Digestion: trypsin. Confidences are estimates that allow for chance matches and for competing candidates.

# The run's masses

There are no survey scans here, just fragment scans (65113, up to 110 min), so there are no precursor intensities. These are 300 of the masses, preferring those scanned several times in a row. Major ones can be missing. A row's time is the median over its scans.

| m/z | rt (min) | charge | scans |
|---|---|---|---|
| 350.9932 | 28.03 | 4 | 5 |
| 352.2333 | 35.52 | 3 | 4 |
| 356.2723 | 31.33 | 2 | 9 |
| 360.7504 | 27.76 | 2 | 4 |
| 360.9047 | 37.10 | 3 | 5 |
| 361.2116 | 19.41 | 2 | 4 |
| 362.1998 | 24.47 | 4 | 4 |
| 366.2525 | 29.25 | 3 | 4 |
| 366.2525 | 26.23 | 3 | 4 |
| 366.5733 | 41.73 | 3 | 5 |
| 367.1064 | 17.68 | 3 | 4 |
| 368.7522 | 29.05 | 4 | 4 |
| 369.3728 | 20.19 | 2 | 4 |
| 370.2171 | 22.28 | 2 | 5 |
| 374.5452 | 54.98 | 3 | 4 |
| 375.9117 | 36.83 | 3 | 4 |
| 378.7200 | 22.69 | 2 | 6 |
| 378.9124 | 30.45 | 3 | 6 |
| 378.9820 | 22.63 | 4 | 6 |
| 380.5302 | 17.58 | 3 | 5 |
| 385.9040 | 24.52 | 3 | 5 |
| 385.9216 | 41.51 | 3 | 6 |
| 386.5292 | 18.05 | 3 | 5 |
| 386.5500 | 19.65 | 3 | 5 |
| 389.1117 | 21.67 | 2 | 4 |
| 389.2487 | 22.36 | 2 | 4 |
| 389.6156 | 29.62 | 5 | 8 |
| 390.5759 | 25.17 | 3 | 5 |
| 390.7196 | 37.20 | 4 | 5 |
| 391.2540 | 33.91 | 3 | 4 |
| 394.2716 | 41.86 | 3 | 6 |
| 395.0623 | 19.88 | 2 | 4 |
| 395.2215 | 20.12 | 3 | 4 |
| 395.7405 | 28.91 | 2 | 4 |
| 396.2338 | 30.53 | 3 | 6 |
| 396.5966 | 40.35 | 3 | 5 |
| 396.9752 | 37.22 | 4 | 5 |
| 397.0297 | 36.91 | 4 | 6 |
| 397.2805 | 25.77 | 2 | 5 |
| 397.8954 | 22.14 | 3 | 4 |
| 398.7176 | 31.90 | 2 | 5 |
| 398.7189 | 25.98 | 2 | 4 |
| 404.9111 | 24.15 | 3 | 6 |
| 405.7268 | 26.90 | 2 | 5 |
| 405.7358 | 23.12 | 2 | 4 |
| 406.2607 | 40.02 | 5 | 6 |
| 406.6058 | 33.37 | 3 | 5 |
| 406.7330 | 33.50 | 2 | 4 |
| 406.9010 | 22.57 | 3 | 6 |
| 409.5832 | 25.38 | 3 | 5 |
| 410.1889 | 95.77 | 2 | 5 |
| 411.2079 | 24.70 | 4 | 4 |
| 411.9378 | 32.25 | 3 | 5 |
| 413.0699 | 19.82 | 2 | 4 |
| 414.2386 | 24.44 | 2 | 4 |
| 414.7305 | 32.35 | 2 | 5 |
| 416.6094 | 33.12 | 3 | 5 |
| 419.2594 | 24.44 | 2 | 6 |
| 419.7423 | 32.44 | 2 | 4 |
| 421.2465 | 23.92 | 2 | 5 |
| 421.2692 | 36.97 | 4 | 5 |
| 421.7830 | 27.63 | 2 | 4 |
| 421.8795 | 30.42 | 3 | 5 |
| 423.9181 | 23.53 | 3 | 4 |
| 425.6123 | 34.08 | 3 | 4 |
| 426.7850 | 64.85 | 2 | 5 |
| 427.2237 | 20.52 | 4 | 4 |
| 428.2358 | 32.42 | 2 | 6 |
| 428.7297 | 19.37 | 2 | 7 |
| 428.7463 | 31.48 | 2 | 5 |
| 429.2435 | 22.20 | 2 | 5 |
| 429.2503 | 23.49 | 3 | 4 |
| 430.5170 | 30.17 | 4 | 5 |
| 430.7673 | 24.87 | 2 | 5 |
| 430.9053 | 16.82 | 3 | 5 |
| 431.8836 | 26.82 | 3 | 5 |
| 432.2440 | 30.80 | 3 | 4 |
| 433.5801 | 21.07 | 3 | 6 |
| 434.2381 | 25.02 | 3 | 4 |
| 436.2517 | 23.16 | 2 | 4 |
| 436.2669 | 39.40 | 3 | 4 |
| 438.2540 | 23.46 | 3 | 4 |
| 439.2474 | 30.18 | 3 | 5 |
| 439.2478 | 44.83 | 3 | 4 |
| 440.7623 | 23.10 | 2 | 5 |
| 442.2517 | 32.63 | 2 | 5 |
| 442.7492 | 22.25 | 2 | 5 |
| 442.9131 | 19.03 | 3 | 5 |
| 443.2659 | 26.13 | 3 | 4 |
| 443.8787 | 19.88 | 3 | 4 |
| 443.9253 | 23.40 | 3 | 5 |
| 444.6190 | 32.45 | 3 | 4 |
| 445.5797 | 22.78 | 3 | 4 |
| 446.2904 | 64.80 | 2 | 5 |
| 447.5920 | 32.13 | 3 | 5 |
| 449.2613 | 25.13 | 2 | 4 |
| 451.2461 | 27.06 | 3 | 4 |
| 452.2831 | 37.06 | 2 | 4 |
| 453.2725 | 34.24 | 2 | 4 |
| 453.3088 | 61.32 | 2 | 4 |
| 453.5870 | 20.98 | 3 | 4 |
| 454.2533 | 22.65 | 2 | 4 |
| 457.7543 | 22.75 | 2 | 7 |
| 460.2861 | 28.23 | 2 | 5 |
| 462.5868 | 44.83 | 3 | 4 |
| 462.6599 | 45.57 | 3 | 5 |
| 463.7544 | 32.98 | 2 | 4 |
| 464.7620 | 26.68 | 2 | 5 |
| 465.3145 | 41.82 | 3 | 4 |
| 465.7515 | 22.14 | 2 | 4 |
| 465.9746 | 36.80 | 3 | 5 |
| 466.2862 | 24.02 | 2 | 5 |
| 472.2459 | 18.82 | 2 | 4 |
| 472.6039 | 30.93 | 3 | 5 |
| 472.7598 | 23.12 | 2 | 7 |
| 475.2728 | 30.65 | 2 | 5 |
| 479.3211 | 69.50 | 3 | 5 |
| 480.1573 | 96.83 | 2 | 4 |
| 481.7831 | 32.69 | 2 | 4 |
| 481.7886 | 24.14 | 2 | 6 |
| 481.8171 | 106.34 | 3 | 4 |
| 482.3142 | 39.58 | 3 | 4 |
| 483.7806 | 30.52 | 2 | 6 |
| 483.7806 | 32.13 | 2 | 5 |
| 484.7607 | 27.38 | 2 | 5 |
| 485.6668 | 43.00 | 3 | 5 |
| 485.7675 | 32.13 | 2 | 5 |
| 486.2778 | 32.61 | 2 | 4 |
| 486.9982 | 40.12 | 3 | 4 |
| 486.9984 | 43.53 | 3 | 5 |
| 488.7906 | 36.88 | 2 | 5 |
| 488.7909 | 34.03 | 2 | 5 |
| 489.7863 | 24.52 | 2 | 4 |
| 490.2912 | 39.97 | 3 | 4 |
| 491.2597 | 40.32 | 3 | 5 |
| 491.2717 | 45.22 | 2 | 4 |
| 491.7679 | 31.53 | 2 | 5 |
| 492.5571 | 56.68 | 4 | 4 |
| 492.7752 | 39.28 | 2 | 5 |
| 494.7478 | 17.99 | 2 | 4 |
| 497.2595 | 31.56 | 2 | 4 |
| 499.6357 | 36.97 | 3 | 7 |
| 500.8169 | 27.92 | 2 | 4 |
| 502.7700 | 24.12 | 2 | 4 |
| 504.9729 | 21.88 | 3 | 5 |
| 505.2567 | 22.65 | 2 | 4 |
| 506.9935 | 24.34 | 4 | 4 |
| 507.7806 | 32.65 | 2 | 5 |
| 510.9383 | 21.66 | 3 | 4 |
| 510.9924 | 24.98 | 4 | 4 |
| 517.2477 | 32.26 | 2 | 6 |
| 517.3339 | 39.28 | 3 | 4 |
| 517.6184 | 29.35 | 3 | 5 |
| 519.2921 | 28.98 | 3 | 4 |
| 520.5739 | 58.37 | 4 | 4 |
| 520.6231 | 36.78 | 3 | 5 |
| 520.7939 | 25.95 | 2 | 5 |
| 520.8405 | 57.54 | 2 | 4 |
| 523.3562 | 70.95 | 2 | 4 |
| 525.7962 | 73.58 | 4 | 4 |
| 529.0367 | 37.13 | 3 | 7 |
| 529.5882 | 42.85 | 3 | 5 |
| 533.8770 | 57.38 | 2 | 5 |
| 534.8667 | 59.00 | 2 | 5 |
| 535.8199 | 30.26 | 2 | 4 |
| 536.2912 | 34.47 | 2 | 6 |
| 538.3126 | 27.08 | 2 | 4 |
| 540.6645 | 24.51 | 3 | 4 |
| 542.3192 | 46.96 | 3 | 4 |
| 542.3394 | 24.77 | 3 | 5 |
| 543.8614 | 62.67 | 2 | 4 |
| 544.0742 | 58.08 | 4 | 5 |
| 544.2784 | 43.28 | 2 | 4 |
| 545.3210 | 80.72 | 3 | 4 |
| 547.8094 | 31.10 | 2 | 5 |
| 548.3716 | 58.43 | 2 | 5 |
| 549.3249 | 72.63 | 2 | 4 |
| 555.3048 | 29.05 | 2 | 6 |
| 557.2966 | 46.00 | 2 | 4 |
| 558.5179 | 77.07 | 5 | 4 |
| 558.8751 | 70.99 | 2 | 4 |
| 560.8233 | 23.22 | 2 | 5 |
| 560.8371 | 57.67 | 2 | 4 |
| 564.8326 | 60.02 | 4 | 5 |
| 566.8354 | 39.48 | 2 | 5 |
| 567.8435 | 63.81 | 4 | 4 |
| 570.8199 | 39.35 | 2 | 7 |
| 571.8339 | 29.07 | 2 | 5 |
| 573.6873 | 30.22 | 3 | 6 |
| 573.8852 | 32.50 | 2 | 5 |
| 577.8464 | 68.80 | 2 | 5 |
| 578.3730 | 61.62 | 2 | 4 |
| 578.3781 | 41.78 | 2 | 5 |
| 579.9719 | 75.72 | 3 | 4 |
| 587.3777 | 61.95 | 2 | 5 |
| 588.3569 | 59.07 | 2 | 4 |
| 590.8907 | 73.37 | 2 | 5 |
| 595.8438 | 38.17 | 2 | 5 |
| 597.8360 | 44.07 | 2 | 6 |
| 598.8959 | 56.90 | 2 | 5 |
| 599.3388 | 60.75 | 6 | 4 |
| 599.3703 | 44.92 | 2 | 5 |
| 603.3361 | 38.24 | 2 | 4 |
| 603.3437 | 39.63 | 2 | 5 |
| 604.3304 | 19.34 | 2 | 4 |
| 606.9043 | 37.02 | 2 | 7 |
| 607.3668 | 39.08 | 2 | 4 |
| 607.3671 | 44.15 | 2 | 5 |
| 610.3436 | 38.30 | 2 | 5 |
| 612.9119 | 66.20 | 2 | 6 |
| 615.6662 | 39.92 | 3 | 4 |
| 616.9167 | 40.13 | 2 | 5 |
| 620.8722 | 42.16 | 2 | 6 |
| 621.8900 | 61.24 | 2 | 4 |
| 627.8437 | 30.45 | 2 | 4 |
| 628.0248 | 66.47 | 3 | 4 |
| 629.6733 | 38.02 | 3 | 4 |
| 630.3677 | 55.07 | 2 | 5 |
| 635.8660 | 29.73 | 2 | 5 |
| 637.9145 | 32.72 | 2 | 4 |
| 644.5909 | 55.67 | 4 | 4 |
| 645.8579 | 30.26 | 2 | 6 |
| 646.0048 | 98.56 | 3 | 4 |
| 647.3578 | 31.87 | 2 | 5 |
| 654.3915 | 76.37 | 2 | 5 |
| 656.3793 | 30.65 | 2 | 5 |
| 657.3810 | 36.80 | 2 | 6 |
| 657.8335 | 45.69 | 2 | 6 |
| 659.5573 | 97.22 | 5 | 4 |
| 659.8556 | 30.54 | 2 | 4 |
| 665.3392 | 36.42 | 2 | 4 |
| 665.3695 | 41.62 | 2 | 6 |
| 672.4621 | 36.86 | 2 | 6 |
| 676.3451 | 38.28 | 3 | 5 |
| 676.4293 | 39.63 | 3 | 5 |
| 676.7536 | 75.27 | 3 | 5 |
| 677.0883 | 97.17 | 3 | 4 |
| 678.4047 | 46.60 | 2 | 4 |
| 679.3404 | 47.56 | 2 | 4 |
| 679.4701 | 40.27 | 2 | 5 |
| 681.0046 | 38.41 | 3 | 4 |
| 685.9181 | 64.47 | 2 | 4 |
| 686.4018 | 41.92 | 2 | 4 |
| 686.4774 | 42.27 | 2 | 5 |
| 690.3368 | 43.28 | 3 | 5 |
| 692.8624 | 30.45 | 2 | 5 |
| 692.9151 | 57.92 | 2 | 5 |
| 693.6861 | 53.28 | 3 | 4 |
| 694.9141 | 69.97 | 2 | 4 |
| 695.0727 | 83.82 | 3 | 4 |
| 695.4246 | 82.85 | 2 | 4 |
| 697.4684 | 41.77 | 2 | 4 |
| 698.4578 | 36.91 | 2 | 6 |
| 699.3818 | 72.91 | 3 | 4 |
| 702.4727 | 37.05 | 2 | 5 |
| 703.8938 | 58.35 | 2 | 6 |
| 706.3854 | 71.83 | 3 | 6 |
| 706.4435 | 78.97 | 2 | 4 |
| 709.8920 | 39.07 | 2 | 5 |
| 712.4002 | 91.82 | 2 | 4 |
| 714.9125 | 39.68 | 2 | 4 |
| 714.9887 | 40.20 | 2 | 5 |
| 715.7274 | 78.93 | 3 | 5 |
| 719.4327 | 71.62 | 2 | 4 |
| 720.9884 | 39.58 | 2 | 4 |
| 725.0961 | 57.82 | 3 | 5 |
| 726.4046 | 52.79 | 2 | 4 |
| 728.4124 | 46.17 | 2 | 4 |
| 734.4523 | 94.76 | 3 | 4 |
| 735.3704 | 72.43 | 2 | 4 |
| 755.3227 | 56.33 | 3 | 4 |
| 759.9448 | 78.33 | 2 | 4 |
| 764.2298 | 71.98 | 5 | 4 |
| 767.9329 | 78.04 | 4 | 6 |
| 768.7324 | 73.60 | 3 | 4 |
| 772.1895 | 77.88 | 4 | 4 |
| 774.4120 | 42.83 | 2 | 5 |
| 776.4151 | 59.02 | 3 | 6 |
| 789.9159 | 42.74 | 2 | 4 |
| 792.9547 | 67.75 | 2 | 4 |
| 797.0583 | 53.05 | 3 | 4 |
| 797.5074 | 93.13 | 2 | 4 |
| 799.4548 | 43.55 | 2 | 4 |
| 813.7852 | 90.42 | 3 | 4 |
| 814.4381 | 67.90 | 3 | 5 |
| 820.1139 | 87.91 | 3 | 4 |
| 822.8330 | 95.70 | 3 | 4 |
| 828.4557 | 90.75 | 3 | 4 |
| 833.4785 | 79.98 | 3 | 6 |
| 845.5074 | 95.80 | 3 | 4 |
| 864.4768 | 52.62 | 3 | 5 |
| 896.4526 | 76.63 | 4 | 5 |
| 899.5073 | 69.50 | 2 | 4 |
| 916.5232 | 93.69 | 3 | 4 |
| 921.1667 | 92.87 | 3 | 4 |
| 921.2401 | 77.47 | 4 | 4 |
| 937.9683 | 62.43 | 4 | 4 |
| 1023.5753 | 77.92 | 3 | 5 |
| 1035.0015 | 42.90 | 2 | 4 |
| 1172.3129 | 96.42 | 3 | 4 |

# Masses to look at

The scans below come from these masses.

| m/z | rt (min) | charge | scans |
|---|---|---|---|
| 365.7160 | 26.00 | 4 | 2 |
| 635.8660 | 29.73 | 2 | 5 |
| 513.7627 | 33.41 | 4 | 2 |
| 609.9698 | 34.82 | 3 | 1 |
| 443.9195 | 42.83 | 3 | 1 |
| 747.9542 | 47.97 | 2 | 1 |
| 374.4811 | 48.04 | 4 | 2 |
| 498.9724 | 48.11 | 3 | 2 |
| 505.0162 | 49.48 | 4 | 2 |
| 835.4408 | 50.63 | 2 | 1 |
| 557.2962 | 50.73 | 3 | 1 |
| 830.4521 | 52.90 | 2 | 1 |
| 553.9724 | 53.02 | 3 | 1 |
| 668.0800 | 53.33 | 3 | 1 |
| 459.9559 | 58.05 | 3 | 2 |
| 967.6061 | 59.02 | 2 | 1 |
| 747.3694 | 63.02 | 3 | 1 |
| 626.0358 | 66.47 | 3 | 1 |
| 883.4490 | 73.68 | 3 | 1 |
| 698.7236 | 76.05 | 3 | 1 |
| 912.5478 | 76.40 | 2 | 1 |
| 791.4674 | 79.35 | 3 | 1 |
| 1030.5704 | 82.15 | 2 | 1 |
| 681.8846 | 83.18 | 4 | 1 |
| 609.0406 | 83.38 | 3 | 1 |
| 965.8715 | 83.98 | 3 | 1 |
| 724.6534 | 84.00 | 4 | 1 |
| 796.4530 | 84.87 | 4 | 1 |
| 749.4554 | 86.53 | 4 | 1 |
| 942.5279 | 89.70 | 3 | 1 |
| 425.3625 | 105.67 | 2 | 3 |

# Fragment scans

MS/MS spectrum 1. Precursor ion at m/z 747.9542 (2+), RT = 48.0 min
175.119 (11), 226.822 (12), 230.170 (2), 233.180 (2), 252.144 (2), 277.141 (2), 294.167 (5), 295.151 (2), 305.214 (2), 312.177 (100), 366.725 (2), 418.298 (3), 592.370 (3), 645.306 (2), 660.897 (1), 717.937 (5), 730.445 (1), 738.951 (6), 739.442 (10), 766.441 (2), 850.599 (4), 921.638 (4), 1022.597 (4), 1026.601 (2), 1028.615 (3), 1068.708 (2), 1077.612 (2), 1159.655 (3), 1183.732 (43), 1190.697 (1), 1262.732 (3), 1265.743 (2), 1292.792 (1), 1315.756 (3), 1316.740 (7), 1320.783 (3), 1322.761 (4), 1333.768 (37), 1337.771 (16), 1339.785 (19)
Best candidate: (tmtpro)-LK(tmtpro)AFDHR
ID confidence: 0.99
Peak assignments: y1 = 175.119, y2-H2O = 294.167, y2-NH3 = 295.151, cleaved tag = 305.214, y2 = 312.177, b1 = 418.298, b5++ = 592.370, y5 = 645.306, b6++ = 660.897, precursor-H2O++ = 738.951, precursor-NH3++ = 739.442, int(K(tmtpro)AFD) = 766.441, b2 = 850.599, b3 = 921.638, b4 = 1068.708, y6 = 1077.612, b5 = 1183.732, a6 = 1292.792, b6 = 1320.783

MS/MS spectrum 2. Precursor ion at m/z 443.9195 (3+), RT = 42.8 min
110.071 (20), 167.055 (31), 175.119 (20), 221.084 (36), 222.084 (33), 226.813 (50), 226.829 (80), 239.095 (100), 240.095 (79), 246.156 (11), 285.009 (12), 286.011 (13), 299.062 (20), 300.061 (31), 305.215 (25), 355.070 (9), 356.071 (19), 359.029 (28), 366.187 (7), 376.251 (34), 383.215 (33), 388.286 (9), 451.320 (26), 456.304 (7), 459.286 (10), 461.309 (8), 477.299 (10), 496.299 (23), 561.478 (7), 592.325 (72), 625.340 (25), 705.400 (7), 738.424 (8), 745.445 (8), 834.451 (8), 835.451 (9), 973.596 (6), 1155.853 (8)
Best candidate: (tmtpro)-ATDIEIHAR
ID confidence: 0.99
Peak assignments: immonium H = 110.071, y1 = 175.119, y2 = 246.156, cleaved tag = 305.215, y3-NH3 = 366.187, b1 = 376.251, y3 = 383.215, b2-H2O = 459.286, b2 = 477.299, y4 = 496.299, b3 = 592.325, y5 = 625.340, y6 = 738.424, b5 = 834.451

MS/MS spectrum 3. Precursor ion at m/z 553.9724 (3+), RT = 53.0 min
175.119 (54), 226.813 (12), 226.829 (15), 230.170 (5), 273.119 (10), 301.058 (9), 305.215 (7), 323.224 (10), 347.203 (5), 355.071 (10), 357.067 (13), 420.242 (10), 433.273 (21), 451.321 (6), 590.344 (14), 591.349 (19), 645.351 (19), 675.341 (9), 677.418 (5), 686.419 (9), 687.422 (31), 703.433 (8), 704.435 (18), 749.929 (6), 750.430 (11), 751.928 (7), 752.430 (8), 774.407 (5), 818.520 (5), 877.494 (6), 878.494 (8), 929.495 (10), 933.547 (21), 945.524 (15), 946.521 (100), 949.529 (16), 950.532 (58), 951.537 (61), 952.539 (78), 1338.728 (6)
Best candidate: (tmtpro)-QPDIQVNVDATR
ID confidence: 0.98
Peak assignments: y1 = 175.119, cleaved tag = 305.215, y3 = 347.203, b1 = 433.273, b3 = 645.351, y6 = 675.341, y7 = 774.407

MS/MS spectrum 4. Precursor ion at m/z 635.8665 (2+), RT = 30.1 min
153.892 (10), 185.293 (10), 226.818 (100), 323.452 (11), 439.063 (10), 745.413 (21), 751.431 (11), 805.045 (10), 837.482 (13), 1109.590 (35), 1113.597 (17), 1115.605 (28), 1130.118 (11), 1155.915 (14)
Best candidate: unknown

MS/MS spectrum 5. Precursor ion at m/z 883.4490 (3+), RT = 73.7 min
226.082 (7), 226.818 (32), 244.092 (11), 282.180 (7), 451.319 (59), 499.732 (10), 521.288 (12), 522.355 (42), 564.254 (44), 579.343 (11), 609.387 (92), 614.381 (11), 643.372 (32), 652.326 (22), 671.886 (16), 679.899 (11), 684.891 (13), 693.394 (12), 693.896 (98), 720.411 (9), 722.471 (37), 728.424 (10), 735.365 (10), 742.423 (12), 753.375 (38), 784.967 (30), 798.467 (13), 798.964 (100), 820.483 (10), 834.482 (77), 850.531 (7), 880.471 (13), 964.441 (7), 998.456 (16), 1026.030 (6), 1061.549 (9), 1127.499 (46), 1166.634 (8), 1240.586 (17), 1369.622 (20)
Best candidate: (tmtpro)-SEMTMNEIEIDSNQLSAK(tmtpro)
ID confidence: 0.99
Peak assignments: int(NE-H2O) = 226.082, int(NE) = 244.092, y1 = 451.319, b2 = 521.288, y2 = 522.355, y3 = 609.387, b3 = 652.326, y4 = 722.471, b4-H2O = 735.365, b4 = 753.375, y5 = 850.531, b6 = 998.456, b7 = 1127.499, y8 = 1166.634, b8 = 1240.586, b9 = 1369.622

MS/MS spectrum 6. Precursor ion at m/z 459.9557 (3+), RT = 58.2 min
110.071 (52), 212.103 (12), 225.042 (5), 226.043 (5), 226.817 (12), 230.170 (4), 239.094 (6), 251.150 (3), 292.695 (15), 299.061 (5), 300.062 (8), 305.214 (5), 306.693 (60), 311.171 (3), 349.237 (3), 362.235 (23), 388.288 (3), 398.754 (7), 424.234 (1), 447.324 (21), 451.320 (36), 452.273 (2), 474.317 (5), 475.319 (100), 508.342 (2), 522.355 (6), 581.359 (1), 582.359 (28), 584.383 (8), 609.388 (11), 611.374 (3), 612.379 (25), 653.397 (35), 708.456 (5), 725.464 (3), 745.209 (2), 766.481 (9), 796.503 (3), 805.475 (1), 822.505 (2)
Best candidate: (tmtpro)-GIHLAMK(tmtpro)
ID confidence: 0.99
Peak assignments: immonium H = 110.071, int(IH) = 251.150, cleaved tag = 305.214, b3++ = 306.693, b1 = 362.235, b5++ = 398.754, a2 = 447.324, y1 = 451.320, y5++ = 452.273, b2 = 475.319, y2 = 582.359, a3 = 584.383, b3 = 612.379, y3 = 653.397, b4 = 725.464, y4 = 766.481, b5 = 796.503

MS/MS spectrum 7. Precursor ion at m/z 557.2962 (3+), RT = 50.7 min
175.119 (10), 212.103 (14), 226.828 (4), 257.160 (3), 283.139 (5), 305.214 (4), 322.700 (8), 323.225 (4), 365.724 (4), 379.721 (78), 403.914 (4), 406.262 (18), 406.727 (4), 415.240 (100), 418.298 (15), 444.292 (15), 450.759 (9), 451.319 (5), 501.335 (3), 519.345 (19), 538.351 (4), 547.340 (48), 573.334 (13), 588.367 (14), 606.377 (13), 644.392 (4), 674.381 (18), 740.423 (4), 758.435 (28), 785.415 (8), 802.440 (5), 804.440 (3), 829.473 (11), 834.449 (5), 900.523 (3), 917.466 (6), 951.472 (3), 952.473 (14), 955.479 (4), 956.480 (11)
Best candidate: (tmtpro)-TISM(ox)DQTEGLVR
ID confidence: 0.99
Peak assignments: y1 = 175.119, y2-NH3 = 257.160, cleaved tag = 305.214, b1 = 406.262, y4 = 444.292, b2-H2O = 501.335, b2 = 519.345, y5 = 573.334, b3-H2O = 588.367, b3 = 606.377, y6 = 674.381, y7-NH3 = 785.415, y7 = 802.440, b5-CH4SO = 804.440, y8 = 917.466

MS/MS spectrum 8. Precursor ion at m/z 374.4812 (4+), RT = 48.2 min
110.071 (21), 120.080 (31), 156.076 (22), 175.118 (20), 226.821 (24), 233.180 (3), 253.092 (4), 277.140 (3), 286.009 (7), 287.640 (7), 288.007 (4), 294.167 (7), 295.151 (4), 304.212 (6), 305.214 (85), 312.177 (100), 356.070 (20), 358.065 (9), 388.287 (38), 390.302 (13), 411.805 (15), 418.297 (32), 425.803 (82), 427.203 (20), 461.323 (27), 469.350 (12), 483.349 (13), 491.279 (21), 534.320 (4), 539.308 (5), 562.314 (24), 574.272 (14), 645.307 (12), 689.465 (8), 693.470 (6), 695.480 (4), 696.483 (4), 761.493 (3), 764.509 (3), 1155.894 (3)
Same neutral mass as scan 1, in a different charge state and at about the same time. Recurring here: scan 1's b1, y1, y2 and y5.
Best candidate: (tmtpro)-LK(tmtpro)AFDHR
ID confidence: 0.99
Peak assignments: immonium H = 110.071, immonium F = 120.080, y1 = 175.118, int(DH) = 253.092, y4++ = 287.640, y2-H2O = 294.167, y2-NH3 = 295.151, cleaved tag = 305.214, y2 = 312.177, a1 = 390.302, b1 = 418.297, b2++ = 425.803, y3 = 427.203, b3++ = 461.323, y6++ = 539.308, y4 = 574.272, y5 = 645.307

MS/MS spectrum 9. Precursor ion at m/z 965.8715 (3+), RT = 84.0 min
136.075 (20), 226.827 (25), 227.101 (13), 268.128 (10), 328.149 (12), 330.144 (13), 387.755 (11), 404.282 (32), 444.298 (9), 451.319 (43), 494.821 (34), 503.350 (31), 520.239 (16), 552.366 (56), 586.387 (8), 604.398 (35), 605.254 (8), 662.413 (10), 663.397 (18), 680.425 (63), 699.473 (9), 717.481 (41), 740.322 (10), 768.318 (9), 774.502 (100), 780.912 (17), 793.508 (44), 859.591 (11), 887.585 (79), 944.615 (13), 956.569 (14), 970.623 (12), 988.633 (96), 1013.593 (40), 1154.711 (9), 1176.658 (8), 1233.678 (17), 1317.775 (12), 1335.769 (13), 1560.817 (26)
Best candidate: (tmtpro)-VVTLGITPSYPETGYGYIQTK(tmtpro)
ID confidence: 0.99
Peak assignments: immonium Y = 136.075, int(PE) = 227.101, int(PET) = 328.149, b1 = 404.282, y1 = 451.319, b2 = 503.350, y2 = 552.366, b3-H2O = 586.387, b3 = 604.398, int(PETGYG) = 605.254, y3-H2O = 662.413, y3-NH3 = 663.397, y3 = 680.425, b4-H2O = 699.473, b4 = 717.481, b5 = 774.502, y11++ = 780.912, y4 = 793.508, a6 = 859.591, b6 = 887.585, y5 = 956.569, b7-H2O = 970.623, b7 = 988.633, y6 = 1013.593, b9-H2O = 1154.711, y7 = 1176.658, y8 = 1233.678, b10-H2O = 1317.775, b10 = 1335.769, y11 = 1560.817

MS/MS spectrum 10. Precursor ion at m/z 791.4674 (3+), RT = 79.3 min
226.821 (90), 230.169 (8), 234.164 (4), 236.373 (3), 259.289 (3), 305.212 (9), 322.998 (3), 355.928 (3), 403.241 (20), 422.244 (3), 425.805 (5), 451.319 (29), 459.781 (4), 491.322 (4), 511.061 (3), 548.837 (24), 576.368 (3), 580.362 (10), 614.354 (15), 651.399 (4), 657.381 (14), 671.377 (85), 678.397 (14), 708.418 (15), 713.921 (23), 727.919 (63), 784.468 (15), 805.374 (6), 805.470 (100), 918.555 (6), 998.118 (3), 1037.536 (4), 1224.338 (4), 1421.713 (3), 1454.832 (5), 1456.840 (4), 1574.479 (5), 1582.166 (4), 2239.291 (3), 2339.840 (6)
Best candidate: (tmtpro)-K(tmtpro)IMDMNLLPGAEK(tmtpro)
ID confidence: 0.99
Peak assignments: cleaved tag = 305.212, y5++ = 403.241, b2++ = 425.805, y1 = 451.319, y6++ = 459.781, b3++ = 491.322, b4++ = 548.837, y2 = 580.362, b5++ = 614.354, y3 = 651.399, b6++ = 671.377, y4 = 708.418, b7++ = 727.919, b8++ = 784.468, y5 = 805.470, y6 = 918.555, b7 = 1454.832

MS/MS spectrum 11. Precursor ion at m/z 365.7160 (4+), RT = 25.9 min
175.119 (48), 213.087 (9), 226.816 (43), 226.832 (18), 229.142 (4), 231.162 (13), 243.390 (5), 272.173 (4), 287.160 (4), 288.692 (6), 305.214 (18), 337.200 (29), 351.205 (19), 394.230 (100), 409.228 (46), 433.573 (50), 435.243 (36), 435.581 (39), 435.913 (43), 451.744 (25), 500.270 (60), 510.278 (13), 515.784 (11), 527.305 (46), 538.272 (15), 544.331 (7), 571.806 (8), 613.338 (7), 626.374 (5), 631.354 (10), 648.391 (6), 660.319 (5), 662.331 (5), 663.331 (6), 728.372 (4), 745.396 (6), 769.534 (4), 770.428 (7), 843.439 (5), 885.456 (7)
Best candidate: (tmtpro)-RPDGSVNVRR
ID confidence: 0.99
Peak assignments: y1 = 175.119, int(PD) = 213.087, b1++ = 231.162, cleaved tag = 305.214, b3++ = 337.200, y7++ = 394.230, b5++ = 409.228, y8++ = 451.744, y9++ = 500.270, b7++ = 515.784, y4-NH3 = 527.305, y4 = 544.331, y5-NH3 = 626.374, y7-NH3 = 770.428, y8-NH3 = 885.456

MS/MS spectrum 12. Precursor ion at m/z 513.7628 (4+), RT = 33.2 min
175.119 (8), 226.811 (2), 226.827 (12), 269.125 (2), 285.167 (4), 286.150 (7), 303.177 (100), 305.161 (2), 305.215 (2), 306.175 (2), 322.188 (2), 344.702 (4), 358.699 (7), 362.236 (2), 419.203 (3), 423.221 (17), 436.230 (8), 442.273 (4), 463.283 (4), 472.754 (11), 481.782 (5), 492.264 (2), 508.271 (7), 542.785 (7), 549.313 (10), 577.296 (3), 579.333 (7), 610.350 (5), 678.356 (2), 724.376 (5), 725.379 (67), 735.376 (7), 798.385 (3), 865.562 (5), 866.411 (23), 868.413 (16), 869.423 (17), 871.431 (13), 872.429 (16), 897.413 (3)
Best candidate: (tmtpro)-HHHEVASSQGEINFR
ID confidence: 0.99
Peak assignments: y1 = 175.119, y2-NH3 = 305.161, cleaved tag = 305.215, y2 = 322.188, b3++ = 358.699, y3-NH3 = 419.203, b4++ = 423.221, y3 = 436.230, b1 = 442.273, b5++ = 472.754, b6++ = 508.271, b7-H2O++ = 542.785, y4 = 549.313, b2 = 579.333, y5 = 678.356, y6 = 735.376

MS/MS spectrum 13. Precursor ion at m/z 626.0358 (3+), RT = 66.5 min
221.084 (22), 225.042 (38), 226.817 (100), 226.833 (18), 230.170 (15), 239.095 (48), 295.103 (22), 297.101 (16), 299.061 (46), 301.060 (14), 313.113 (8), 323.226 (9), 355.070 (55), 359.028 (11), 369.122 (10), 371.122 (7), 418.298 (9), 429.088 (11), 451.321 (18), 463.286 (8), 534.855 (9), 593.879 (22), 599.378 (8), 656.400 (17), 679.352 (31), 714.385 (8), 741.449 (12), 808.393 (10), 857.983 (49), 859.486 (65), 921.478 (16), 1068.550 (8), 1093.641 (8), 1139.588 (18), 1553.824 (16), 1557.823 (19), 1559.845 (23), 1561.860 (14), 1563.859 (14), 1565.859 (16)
Best candidate: (tmtpro)-K(tmtpro)AFLEGGLGYGR
ID confidence: 0.90
Peak assignments: b4++ = 534.855, b5++ = 599.378, b7++ = 656.400, y7 = 679.352, b9++ = 741.449, y8 = 808.393, y9 = 921.478, y10 = 1068.550, y11 = 1139.588

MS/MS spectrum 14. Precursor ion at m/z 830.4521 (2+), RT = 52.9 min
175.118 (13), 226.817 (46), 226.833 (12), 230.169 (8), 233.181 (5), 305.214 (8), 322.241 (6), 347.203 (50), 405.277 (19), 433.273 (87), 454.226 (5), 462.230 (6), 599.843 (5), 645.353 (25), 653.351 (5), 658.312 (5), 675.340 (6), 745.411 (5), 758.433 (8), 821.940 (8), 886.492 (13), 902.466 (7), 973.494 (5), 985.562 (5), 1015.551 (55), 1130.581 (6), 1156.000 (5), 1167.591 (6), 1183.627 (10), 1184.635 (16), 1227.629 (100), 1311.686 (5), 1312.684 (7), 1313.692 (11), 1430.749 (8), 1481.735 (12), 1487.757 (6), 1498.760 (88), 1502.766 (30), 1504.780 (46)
The same neutral mass as scan 3, at another charge and at about the same time. Recurring here: scan 3's b1, b3, y1, y3 and y6.
Best candidate: (tmtpro)-QPDIQVNVDATR
ID confidence: 0.99
Peak assignments: y1 = 175.118, cleaved tag = 305.214, y3 = 347.203, a1 = 405.277, b1 = 433.273, int(PDIQ) = 454.226, y4 = 462.230, b3 = 645.353, y6-NH3 = 658.312, y6 = 675.340, b4 = 758.433, precursor-NH3++ = 821.940, b5 = 886.492, y8 = 902.466, b6 = 985.562, y9 = 1015.551, y10 = 1130.581, y11 = 1227.629, b9 = 1313.692

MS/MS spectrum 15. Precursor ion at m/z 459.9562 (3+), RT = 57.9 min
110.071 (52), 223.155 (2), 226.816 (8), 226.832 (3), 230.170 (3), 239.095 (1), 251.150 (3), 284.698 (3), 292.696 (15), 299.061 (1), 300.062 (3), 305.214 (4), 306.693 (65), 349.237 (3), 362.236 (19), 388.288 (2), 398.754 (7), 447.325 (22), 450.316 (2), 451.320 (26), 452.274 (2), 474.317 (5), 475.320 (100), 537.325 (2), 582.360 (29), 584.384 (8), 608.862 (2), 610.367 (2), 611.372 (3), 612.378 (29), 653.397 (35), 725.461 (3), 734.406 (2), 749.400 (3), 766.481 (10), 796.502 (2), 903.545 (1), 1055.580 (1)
Same precursor as scan 6 and at about the same time. The peaks in common include that scan's b4, b5, b5++, y1, y2, y3, y4 and y5++.
Best candidate: (tmtpro)-GIHLAMK(tmtpro)
ID confidence: 0.99
Peak assignments: immonium H = 110.071, int(IH-CO) = 223.155, int(IH) = 251.150, cleaved tag = 305.214, b3++ = 306.693, b1 = 362.236, b5++ = 398.754, a2 = 447.325, y1 = 451.320, y5++ = 452.274, b2 = 475.320, y2 = 582.360, a3 = 584.384, b3 = 612.378, y3 = 653.397, b4 = 725.461, y4 = 766.481, b5 = 796.502, y5 = 903.545

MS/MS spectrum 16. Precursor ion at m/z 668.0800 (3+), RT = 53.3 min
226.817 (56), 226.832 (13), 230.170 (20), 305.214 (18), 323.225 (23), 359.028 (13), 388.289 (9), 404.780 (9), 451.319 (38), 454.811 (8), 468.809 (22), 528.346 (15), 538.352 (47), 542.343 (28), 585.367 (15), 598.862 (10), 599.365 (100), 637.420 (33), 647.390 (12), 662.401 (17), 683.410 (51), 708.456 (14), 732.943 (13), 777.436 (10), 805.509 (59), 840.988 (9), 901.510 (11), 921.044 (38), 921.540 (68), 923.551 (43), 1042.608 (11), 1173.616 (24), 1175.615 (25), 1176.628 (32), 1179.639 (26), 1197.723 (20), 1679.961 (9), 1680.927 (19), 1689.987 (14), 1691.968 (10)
Best candidate: (tmtpro)-K(tmtpro)AQFNPAVSK(tmtpro)
ID confidence: 0.99
Peak assignments: cleaved tag = 305.214, b2++ = 404.780, y1 = 451.319, b3++ = 468.809, y2 = 538.352, b4++ = 542.343, b5++ = 599.365, y3 = 637.420, precursor-NH3+++ = 662.401, b7++ = 683.410, y4 = 708.456, b8++ = 732.943, y5 = 805.509, b5 = 1197.723

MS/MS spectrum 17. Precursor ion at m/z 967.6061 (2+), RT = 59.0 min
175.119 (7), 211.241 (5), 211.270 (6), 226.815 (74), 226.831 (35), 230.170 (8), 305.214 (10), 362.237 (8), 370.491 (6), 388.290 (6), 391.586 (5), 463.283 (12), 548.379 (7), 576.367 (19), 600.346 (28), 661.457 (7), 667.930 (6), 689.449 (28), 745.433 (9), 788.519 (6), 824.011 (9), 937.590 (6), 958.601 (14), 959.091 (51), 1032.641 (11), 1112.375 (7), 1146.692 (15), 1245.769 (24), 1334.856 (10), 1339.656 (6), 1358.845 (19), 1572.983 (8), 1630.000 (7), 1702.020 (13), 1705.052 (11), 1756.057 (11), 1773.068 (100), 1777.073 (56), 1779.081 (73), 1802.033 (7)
Best candidate: (tmtpro)-GTLIVNK(tmtpro)PQSLR
ID confidence: 0.99
Peak assignments: y1 = 175.119, cleaved tag = 305.214, b1 = 362.237, b2 = 463.283, a3 = 548.379, b3 = 576.367, y5 = 600.346, a4 = 661.457, b7++ = 667.930, b4 = 689.449, b5 = 788.519, b10++ = 824.011, precursor-H2O++ = 958.601, precursor-NH3++ = 959.091, y6 = 1032.641, y7 = 1146.692, y8 = 1245.769, b7 = 1334.856, y9 = 1358.845, y11 = 1572.983, b10-NH3 = 1630.000

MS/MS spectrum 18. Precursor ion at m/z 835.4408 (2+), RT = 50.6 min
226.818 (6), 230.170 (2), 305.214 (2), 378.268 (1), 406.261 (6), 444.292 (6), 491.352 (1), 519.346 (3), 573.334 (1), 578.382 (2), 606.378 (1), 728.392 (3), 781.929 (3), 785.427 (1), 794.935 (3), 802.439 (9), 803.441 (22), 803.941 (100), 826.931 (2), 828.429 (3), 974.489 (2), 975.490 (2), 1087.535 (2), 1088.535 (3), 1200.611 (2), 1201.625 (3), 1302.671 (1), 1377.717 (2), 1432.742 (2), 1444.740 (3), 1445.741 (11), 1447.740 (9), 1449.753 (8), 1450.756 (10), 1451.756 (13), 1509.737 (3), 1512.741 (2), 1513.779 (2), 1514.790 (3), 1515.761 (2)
The same neutral mass as scan 7, at another charge and at about the same time. Recurring here: that scan's b1, b2, b3, y4, y5 and y7.
Best candidate: (tmtpro)-TISM(ox)DQTEGLVR
ID confidence: 0.90
Peak assignments: cleaved tag = 305.214, a1 = 378.268, b1 = 406.261, y4 = 444.292, a2 = 491.352, b2 = 519.346, y5 = 573.334, a3 = 578.382, b3 = 606.378, y7 = 802.439, precursor-CH4SO++ = 803.441, precursor-NH3++ = 826.931, y10-CH4SO = 1087.535

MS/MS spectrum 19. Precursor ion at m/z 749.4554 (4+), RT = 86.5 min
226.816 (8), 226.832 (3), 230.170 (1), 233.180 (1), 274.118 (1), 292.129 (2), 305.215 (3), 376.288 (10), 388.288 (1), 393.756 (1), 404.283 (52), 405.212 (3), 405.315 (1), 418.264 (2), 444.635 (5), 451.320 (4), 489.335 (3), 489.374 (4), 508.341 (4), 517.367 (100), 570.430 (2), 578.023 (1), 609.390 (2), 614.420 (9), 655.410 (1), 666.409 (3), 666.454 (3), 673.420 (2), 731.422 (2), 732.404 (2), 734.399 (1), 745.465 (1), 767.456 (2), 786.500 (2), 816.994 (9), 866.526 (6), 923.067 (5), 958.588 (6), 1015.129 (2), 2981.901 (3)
Best candidate: (tmtpro)-AIPSILK(tmtpro)GEDVLAIAQTGTGK(tmtpro)
ID confidence: 0.99
Peak assignments: cleaved tag = 305.215, y1 = 451.320, b2 = 489.335, y2 = 508.341, y3 = 609.390, b4-H2O = 655.410, y4 = 666.409, b7++ = 666.454, b4 = 673.420, int(K(tmtpro)GED) = 734.399, y5 = 767.456, b5 = 786.500, b10++ = 816.994, b11++ = 866.526, b12++ = 923.067, b13++ = 958.588, b14++ = 1015.129

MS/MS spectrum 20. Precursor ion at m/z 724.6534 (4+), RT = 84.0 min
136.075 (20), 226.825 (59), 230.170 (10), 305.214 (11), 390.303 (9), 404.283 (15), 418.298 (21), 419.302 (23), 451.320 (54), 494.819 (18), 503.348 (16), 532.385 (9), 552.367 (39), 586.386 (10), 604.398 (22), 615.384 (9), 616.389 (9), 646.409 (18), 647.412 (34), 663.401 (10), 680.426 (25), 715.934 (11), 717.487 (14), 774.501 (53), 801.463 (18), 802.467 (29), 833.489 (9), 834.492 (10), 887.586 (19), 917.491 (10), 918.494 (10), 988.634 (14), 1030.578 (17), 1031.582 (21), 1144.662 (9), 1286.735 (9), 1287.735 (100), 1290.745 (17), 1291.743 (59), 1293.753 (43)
The same neutral mass as scan 9, at another charge and at about the same time. The peaks in common include scan 9's b3, b4, b5, b6, b7, y1, y2 and y3.
Best candidate: (tmtpro)-VVTLGITPSYPETGYGYIQTK(tmtpro)
ID confidence: 0.99
Peak assignments: immonium Y = 136.075, cleaved tag = 305.214, b1 = 404.283, y1 = 451.320, b2 = 503.348, y2 = 552.367, b3-H2O = 586.386, b3 = 604.398, y3-NH3 = 663.401, y3 = 680.426, b4 = 717.487, b5 = 774.501, b6 = 887.586, b7 = 988.634

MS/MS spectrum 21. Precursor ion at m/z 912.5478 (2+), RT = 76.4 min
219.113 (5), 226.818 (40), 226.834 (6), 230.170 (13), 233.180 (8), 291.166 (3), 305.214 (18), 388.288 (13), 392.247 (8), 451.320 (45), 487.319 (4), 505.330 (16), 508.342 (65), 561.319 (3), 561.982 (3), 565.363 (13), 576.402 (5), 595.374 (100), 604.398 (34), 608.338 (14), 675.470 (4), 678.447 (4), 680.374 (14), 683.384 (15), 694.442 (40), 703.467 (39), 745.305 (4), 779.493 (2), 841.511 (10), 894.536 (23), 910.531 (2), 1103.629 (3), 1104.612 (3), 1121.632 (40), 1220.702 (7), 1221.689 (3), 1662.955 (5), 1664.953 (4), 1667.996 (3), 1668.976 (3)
Best candidate: (tmtpro)-SLVVPNMTLNK(tmtpro)
ID confidence: 0.99
Peak assignments: cleaved tag = 305.214, b1 = 392.247, y1 = 451.320, b2-H2O = 487.319, b2 = 505.330, y7++ = 561.319, y2 = 565.363, a3 = 576.402, b3 = 604.398, a4 = 675.470, y3 = 678.447, b4 = 703.467, y4 = 779.493, y5 = 910.531, y7-H2O = 1103.629, y7-NH3 = 1104.612, y7 = 1121.632, y8 = 1220.702

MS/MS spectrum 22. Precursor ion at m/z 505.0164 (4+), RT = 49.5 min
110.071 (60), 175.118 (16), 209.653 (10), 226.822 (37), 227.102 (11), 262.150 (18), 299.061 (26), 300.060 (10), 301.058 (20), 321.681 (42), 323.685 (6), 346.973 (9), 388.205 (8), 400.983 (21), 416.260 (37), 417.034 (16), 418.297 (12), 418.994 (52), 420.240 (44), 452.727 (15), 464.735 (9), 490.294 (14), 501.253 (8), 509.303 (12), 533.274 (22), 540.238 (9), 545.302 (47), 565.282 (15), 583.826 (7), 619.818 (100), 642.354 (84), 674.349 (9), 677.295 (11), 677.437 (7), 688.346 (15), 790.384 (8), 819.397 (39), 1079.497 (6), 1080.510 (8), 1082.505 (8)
Best candidate: (tmtpro)-DTRLEFGDHPEIQR
ID confidence: 0.90
Peak assignments: immonium H = 110.071, y1 = 175.118, int(PE) = 227.102, y5++ = 321.681, y3 = 416.260, b1 = 420.240, y13+++ = 533.274, y4 = 545.302, b8++ = 619.818, y5 = 642.354, b9++ = 688.346, y9-H2O = 1080.510

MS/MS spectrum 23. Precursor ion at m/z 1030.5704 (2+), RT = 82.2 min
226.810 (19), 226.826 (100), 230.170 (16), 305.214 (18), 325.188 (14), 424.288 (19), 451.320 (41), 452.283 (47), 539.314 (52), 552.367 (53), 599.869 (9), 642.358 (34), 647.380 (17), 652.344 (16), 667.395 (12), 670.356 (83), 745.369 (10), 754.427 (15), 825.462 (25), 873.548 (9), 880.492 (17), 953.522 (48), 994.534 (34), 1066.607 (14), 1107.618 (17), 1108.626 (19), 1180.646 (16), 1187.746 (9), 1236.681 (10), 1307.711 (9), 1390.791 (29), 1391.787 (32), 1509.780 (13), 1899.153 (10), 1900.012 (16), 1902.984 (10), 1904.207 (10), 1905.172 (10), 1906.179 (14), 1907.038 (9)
Best candidate: (tmtpro)-FSMPLNIGAASDTK(tmtpro)
ID confidence: 0.99
Peak assignments: cleaved tag = 305.214, int(PLN) = 325.188, a1 = 424.288, y1 = 451.320, b1 = 452.283, b2 = 539.314, y2 = 552.367, a3 = 642.358, b3-H2O = 652.344, y3 = 667.395, b3 = 670.356, y4 = 754.427, y5 = 825.462, b5 = 880.492, y7 = 953.522, b6 = 994.534, y8 = 1066.607, b7 = 1107.618, b7 13C = 1108.626, y9 = 1180.646, y11 = 1390.791, y11 13C = 1391.787

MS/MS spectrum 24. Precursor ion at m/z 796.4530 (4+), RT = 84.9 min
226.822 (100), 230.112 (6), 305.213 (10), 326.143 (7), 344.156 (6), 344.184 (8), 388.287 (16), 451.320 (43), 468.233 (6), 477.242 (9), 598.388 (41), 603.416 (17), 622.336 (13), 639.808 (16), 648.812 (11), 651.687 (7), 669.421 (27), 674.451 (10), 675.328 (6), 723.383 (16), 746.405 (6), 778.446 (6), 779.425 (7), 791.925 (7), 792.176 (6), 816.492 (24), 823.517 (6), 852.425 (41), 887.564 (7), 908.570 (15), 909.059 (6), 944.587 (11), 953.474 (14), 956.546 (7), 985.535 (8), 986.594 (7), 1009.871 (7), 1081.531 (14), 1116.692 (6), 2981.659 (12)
Best candidate: (tmtpro)-SETTETQNTAGLK(tmtpro)LNGLFAFK(tmtpro)
ID confidence: 0.99
Peak assignments: int(TQ) = 230.112, cleaved tag = 305.213, int(TQN-H2O) = 326.143, int(TQN) = 344.156, y1 = 451.320, y2 = 598.388, int(GLK(tmtpro)) = 603.416, b3 = 622.336, y3 = 669.421, int(AGLK(tmtpro)) = 674.451, b4 = 723.383, y4 = 816.492, y9++ = 823.517, b5 = 852.425, y11++ = 908.570, b6 = 953.474, b13++ = 985.535, y6 = 986.594, b7 = 1081.531

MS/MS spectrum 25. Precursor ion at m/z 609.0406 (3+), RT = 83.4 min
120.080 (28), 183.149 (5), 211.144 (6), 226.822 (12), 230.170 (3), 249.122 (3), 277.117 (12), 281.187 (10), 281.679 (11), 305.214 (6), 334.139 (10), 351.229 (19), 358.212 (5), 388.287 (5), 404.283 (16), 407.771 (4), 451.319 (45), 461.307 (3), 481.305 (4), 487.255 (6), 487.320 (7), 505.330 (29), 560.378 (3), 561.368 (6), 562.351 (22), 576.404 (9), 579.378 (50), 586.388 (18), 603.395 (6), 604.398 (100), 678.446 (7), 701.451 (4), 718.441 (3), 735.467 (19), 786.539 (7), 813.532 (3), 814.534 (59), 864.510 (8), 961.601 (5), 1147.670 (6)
Best candidate: (tmtpro)-VTVPLFEGVQK(tmtpro)
ID confidence: 0.99
Peak assignments: immonium F = 120.080, int(PL-CO) = 183.149, int(PL) = 211.144, int(FE-CO) = 249.122, int(FE) = 277.117, y2-NH3++ = 281.679, cleaved tag = 305.214, int(FEG) = 334.139, int(PLF) = 358.212, b1 = 404.283, y1 = 451.319, int(PLFE) = 487.255, b2-H2O = 487.320, b2 = 505.330, y2-H2O = 561.368, y2-NH3 = 562.351, a3 = 576.404, y2 = 579.378, b3-H2O = 586.388, b3 = 604.398, y3 = 678.446, b4 = 701.451, y4-NH3 = 718.441, y4 = 735.467, a5 = 786.539, b5 = 814.534, y5 = 864.510, b6 = 961.601, b8 = 1147.670

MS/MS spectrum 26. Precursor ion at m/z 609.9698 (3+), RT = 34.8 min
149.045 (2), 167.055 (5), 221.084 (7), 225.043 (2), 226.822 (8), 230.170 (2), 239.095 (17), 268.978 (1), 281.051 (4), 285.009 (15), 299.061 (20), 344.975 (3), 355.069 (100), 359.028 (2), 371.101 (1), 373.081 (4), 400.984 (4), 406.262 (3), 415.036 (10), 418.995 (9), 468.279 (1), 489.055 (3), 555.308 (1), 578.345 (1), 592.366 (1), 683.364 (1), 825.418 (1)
Best candidate: (tmtpro)-YSQQQLM(ox)ETSHR
ID confidence: 0.90
Peak assignments: b1 = 468.279, b2 = 555.308, b3 = 683.364, y7-CH4SO = 825.418

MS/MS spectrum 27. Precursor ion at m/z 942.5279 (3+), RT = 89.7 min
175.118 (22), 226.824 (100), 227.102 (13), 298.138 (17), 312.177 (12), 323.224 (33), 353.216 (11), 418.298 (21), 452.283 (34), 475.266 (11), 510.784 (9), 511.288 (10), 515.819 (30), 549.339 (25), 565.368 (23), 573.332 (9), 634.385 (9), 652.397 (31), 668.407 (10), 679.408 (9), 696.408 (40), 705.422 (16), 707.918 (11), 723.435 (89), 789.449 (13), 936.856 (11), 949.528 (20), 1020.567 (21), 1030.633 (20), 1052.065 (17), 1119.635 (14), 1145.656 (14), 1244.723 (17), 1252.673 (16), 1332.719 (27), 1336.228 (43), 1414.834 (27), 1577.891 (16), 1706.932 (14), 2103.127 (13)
Best candidate: not identified

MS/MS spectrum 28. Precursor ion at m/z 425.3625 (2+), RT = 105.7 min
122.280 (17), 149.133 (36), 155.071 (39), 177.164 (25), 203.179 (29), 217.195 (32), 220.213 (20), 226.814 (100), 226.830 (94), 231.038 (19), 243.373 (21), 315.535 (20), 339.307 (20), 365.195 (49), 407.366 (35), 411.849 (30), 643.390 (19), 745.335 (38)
Best candidate: no reliable match

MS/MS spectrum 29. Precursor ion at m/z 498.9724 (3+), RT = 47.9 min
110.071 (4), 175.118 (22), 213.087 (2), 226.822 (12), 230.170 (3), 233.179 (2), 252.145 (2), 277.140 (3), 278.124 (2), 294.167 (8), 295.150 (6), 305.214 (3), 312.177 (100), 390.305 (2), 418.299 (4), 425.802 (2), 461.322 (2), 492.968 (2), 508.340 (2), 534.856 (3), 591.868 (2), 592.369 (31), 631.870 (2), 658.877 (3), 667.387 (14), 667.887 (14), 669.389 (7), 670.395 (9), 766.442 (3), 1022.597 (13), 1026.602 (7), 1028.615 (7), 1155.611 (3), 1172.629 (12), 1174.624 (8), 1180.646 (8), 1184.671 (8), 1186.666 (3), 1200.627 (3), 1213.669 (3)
The same neutral mass as scan 8, at another charge and at about the same time. Recurring here: scan 8's b1, b2++, b3++, y1 and y2.
Best candidate: (tmtpro)-LK(tmtpro)AFDHR
ID confidence: 0.98
Peak assignments: immonium H = 110.071, y1 = 175.118, y2-H2O = 294.167, y2-NH3 = 295.150, cleaved tag = 305.214, y2 = 312.177, a1 = 390.305, b1 = 418.299, b2++ = 425.802, b3++ = 461.322, precursor-H2O+++ = 492.968, b4++ = 534.856, b5++ = 592.369, int(K(tmtpro)AFD) = 766.442

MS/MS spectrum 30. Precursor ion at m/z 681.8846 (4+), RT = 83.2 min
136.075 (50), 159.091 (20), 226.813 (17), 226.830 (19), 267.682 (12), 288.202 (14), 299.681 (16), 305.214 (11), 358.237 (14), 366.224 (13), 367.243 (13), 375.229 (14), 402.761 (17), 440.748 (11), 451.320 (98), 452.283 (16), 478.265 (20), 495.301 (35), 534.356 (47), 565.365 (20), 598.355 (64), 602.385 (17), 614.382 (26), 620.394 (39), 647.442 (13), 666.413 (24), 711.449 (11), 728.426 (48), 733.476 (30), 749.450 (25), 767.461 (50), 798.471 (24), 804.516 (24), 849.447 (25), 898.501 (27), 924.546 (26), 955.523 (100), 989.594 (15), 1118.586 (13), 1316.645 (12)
Best candidate: (tmtpro)-LTTIANALGNNIN(deam)GQPVNYK(tmtpro)
ID confidence: 0.60
Other contenders: (tmtpro)-LTTIANALGN(deam)NINGQPVNYK(tmtpro), 0.15; (tmtpro)-LTTIANALGNN(deam)INGQPVNYK(tmtpro), 0.15; none of these, 0.10
Peak assignments, taking the likeliest candidate: immonium Y = 136.075, cleaved tag = 305.214, y1 = 451.320, b3-H2O = 602.385, y2 = 614.382, b3 = 620.394, y3 = 728.426, b4 = 733.476, b5 = 804.516, y5 = 924.546, b7 = 989.594

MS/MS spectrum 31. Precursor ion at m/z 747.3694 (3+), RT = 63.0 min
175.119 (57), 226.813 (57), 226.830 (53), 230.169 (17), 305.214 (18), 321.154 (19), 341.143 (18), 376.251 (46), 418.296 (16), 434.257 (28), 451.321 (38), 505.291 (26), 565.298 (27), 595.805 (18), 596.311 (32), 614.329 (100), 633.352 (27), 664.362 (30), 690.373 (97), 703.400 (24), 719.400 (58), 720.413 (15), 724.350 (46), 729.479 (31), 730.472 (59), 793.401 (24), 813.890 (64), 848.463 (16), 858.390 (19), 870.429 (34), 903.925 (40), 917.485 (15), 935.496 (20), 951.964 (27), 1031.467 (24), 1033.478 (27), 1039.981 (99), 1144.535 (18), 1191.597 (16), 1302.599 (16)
Best candidate: (tmtpro)-EMVEQGTFREDLYYR
ID confidence: 0.99
Peak assignments: y1 = 175.119, cleaved tag = 305.214, y2-NH3 = 321.154, b1 = 434.257, b2 = 565.298, y4 = 614.329, b3 = 664.362, y11++ = 724.350, b4 = 793.401, b11++ = 813.890, y6 = 858.390, b12++ = 870.429, y14++ = 903.925, b13++ = 951.964, b14++ = 1033.478, y8-NH3 = 1144.535, y10-NH3 = 1302.599

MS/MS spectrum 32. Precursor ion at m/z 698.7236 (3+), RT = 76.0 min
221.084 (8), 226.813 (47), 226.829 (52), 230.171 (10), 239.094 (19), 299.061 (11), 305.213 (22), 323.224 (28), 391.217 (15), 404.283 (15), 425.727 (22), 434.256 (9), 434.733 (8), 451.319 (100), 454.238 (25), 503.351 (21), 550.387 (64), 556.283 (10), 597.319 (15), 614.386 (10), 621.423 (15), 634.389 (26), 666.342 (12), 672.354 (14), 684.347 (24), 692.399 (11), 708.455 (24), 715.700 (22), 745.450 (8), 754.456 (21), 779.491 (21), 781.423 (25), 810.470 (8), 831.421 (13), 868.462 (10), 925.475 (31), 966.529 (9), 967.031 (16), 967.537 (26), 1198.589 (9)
Best candidate: (tmtpro)-VVMM(ox)SGFGSVASAVK(tmtpro)
ID confidence: 0.98
Peak assignments: cleaved tag = 305.213, b1 = 404.283, y1 = 451.319, b2 = 503.351, y2 = 550.387, y3 = 621.423, b3 = 634.389, y4 = 708.455, y5 = 779.491, b4 = 781.423, b5 = 868.462, b6 = 925.475, b9-H2O = 1198.589

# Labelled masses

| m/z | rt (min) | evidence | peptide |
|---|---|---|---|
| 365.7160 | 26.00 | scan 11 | (tmtpro)-RPDGSVNVRR |
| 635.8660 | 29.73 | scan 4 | unlabelled |
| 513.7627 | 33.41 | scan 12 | (tmtpro)-HHHEVASSQGEINFR |
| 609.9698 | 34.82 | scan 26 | (tmtpro)-YSQQQLM(ox)ETSHR |
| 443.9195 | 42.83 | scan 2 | (tmtpro)-ATDIEIHAR |
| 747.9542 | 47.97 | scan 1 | (tmtpro)-LK(tmtpro)AFDHR |
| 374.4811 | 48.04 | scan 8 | (tmtpro)-LK(tmtpro)AFDHR |
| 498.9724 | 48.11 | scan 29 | (tmtpro)-LK(tmtpro)AFDHR |
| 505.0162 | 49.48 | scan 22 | (tmtpro)-DTRLEFGDHPEIQR |
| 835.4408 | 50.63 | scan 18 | (tmtpro)-TISM(ox)DQTEGLVR |
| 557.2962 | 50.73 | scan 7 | (tmtpro)-TISM(ox)DQTEGLVR |
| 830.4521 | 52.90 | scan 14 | (tmtpro)-QPDIQVNVDATR |
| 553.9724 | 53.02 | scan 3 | (tmtpro)-QPDIQVNVDATR |
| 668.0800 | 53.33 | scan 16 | (tmtpro)-K(tmtpro)AQFNPAVSK(tmtpro) |
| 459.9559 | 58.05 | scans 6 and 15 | (tmtpro)-GIHLAMK(tmtpro) |
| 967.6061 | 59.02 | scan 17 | (tmtpro)-GTLIVNK(tmtpro)PQSLR |
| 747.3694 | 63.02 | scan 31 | (tmtpro)-EMVEQGTFREDLYYR |
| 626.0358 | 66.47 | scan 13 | (tmtpro)-K(tmtpro)AFLEGGLGYGR |
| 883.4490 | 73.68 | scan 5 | (tmtpro)-SEMTMNEIEIDSNQLSAK(tmtpro) |
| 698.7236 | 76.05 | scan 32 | (tmtpro)-VVMM(ox)SGFGSVASAVK(tmtpro) |
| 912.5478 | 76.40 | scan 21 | (tmtpro)-SLVVPNMTLNK(tmtpro) |
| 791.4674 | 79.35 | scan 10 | (tmtpro)-K(tmtpro)IMDMNLLPGAEK(tmtpro) |
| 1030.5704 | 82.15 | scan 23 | (tmtpro)-FSMPLNIGAASDTK(tmtpro) |
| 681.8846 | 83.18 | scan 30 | (tmtpro)-LTTIANALGNNIN(deam)GQPVNYK(tmtpro) (uncertain) |
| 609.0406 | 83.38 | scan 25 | (tmtpro)-VTVPLFEGVQK(tmtpro) |
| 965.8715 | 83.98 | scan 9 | (tmtpro)-VVTLGITPSYPETGYGYIQTK(tmtpro) |
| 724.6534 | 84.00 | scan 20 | (tmtpro)-VVTLGITPSYPETGYGYIQTK(tmtpro) |
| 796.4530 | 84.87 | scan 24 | (tmtpro)-SETTETQNTAGLK(tmtpro)LNGLFAFK(tmtpro) |
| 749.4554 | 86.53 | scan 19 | (tmtpro)-AIPSILK(tmtpro)GEDVLAIAQTGTGK(tmtpro) |
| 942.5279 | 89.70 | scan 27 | unlabelled |
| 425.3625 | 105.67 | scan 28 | unlabelled |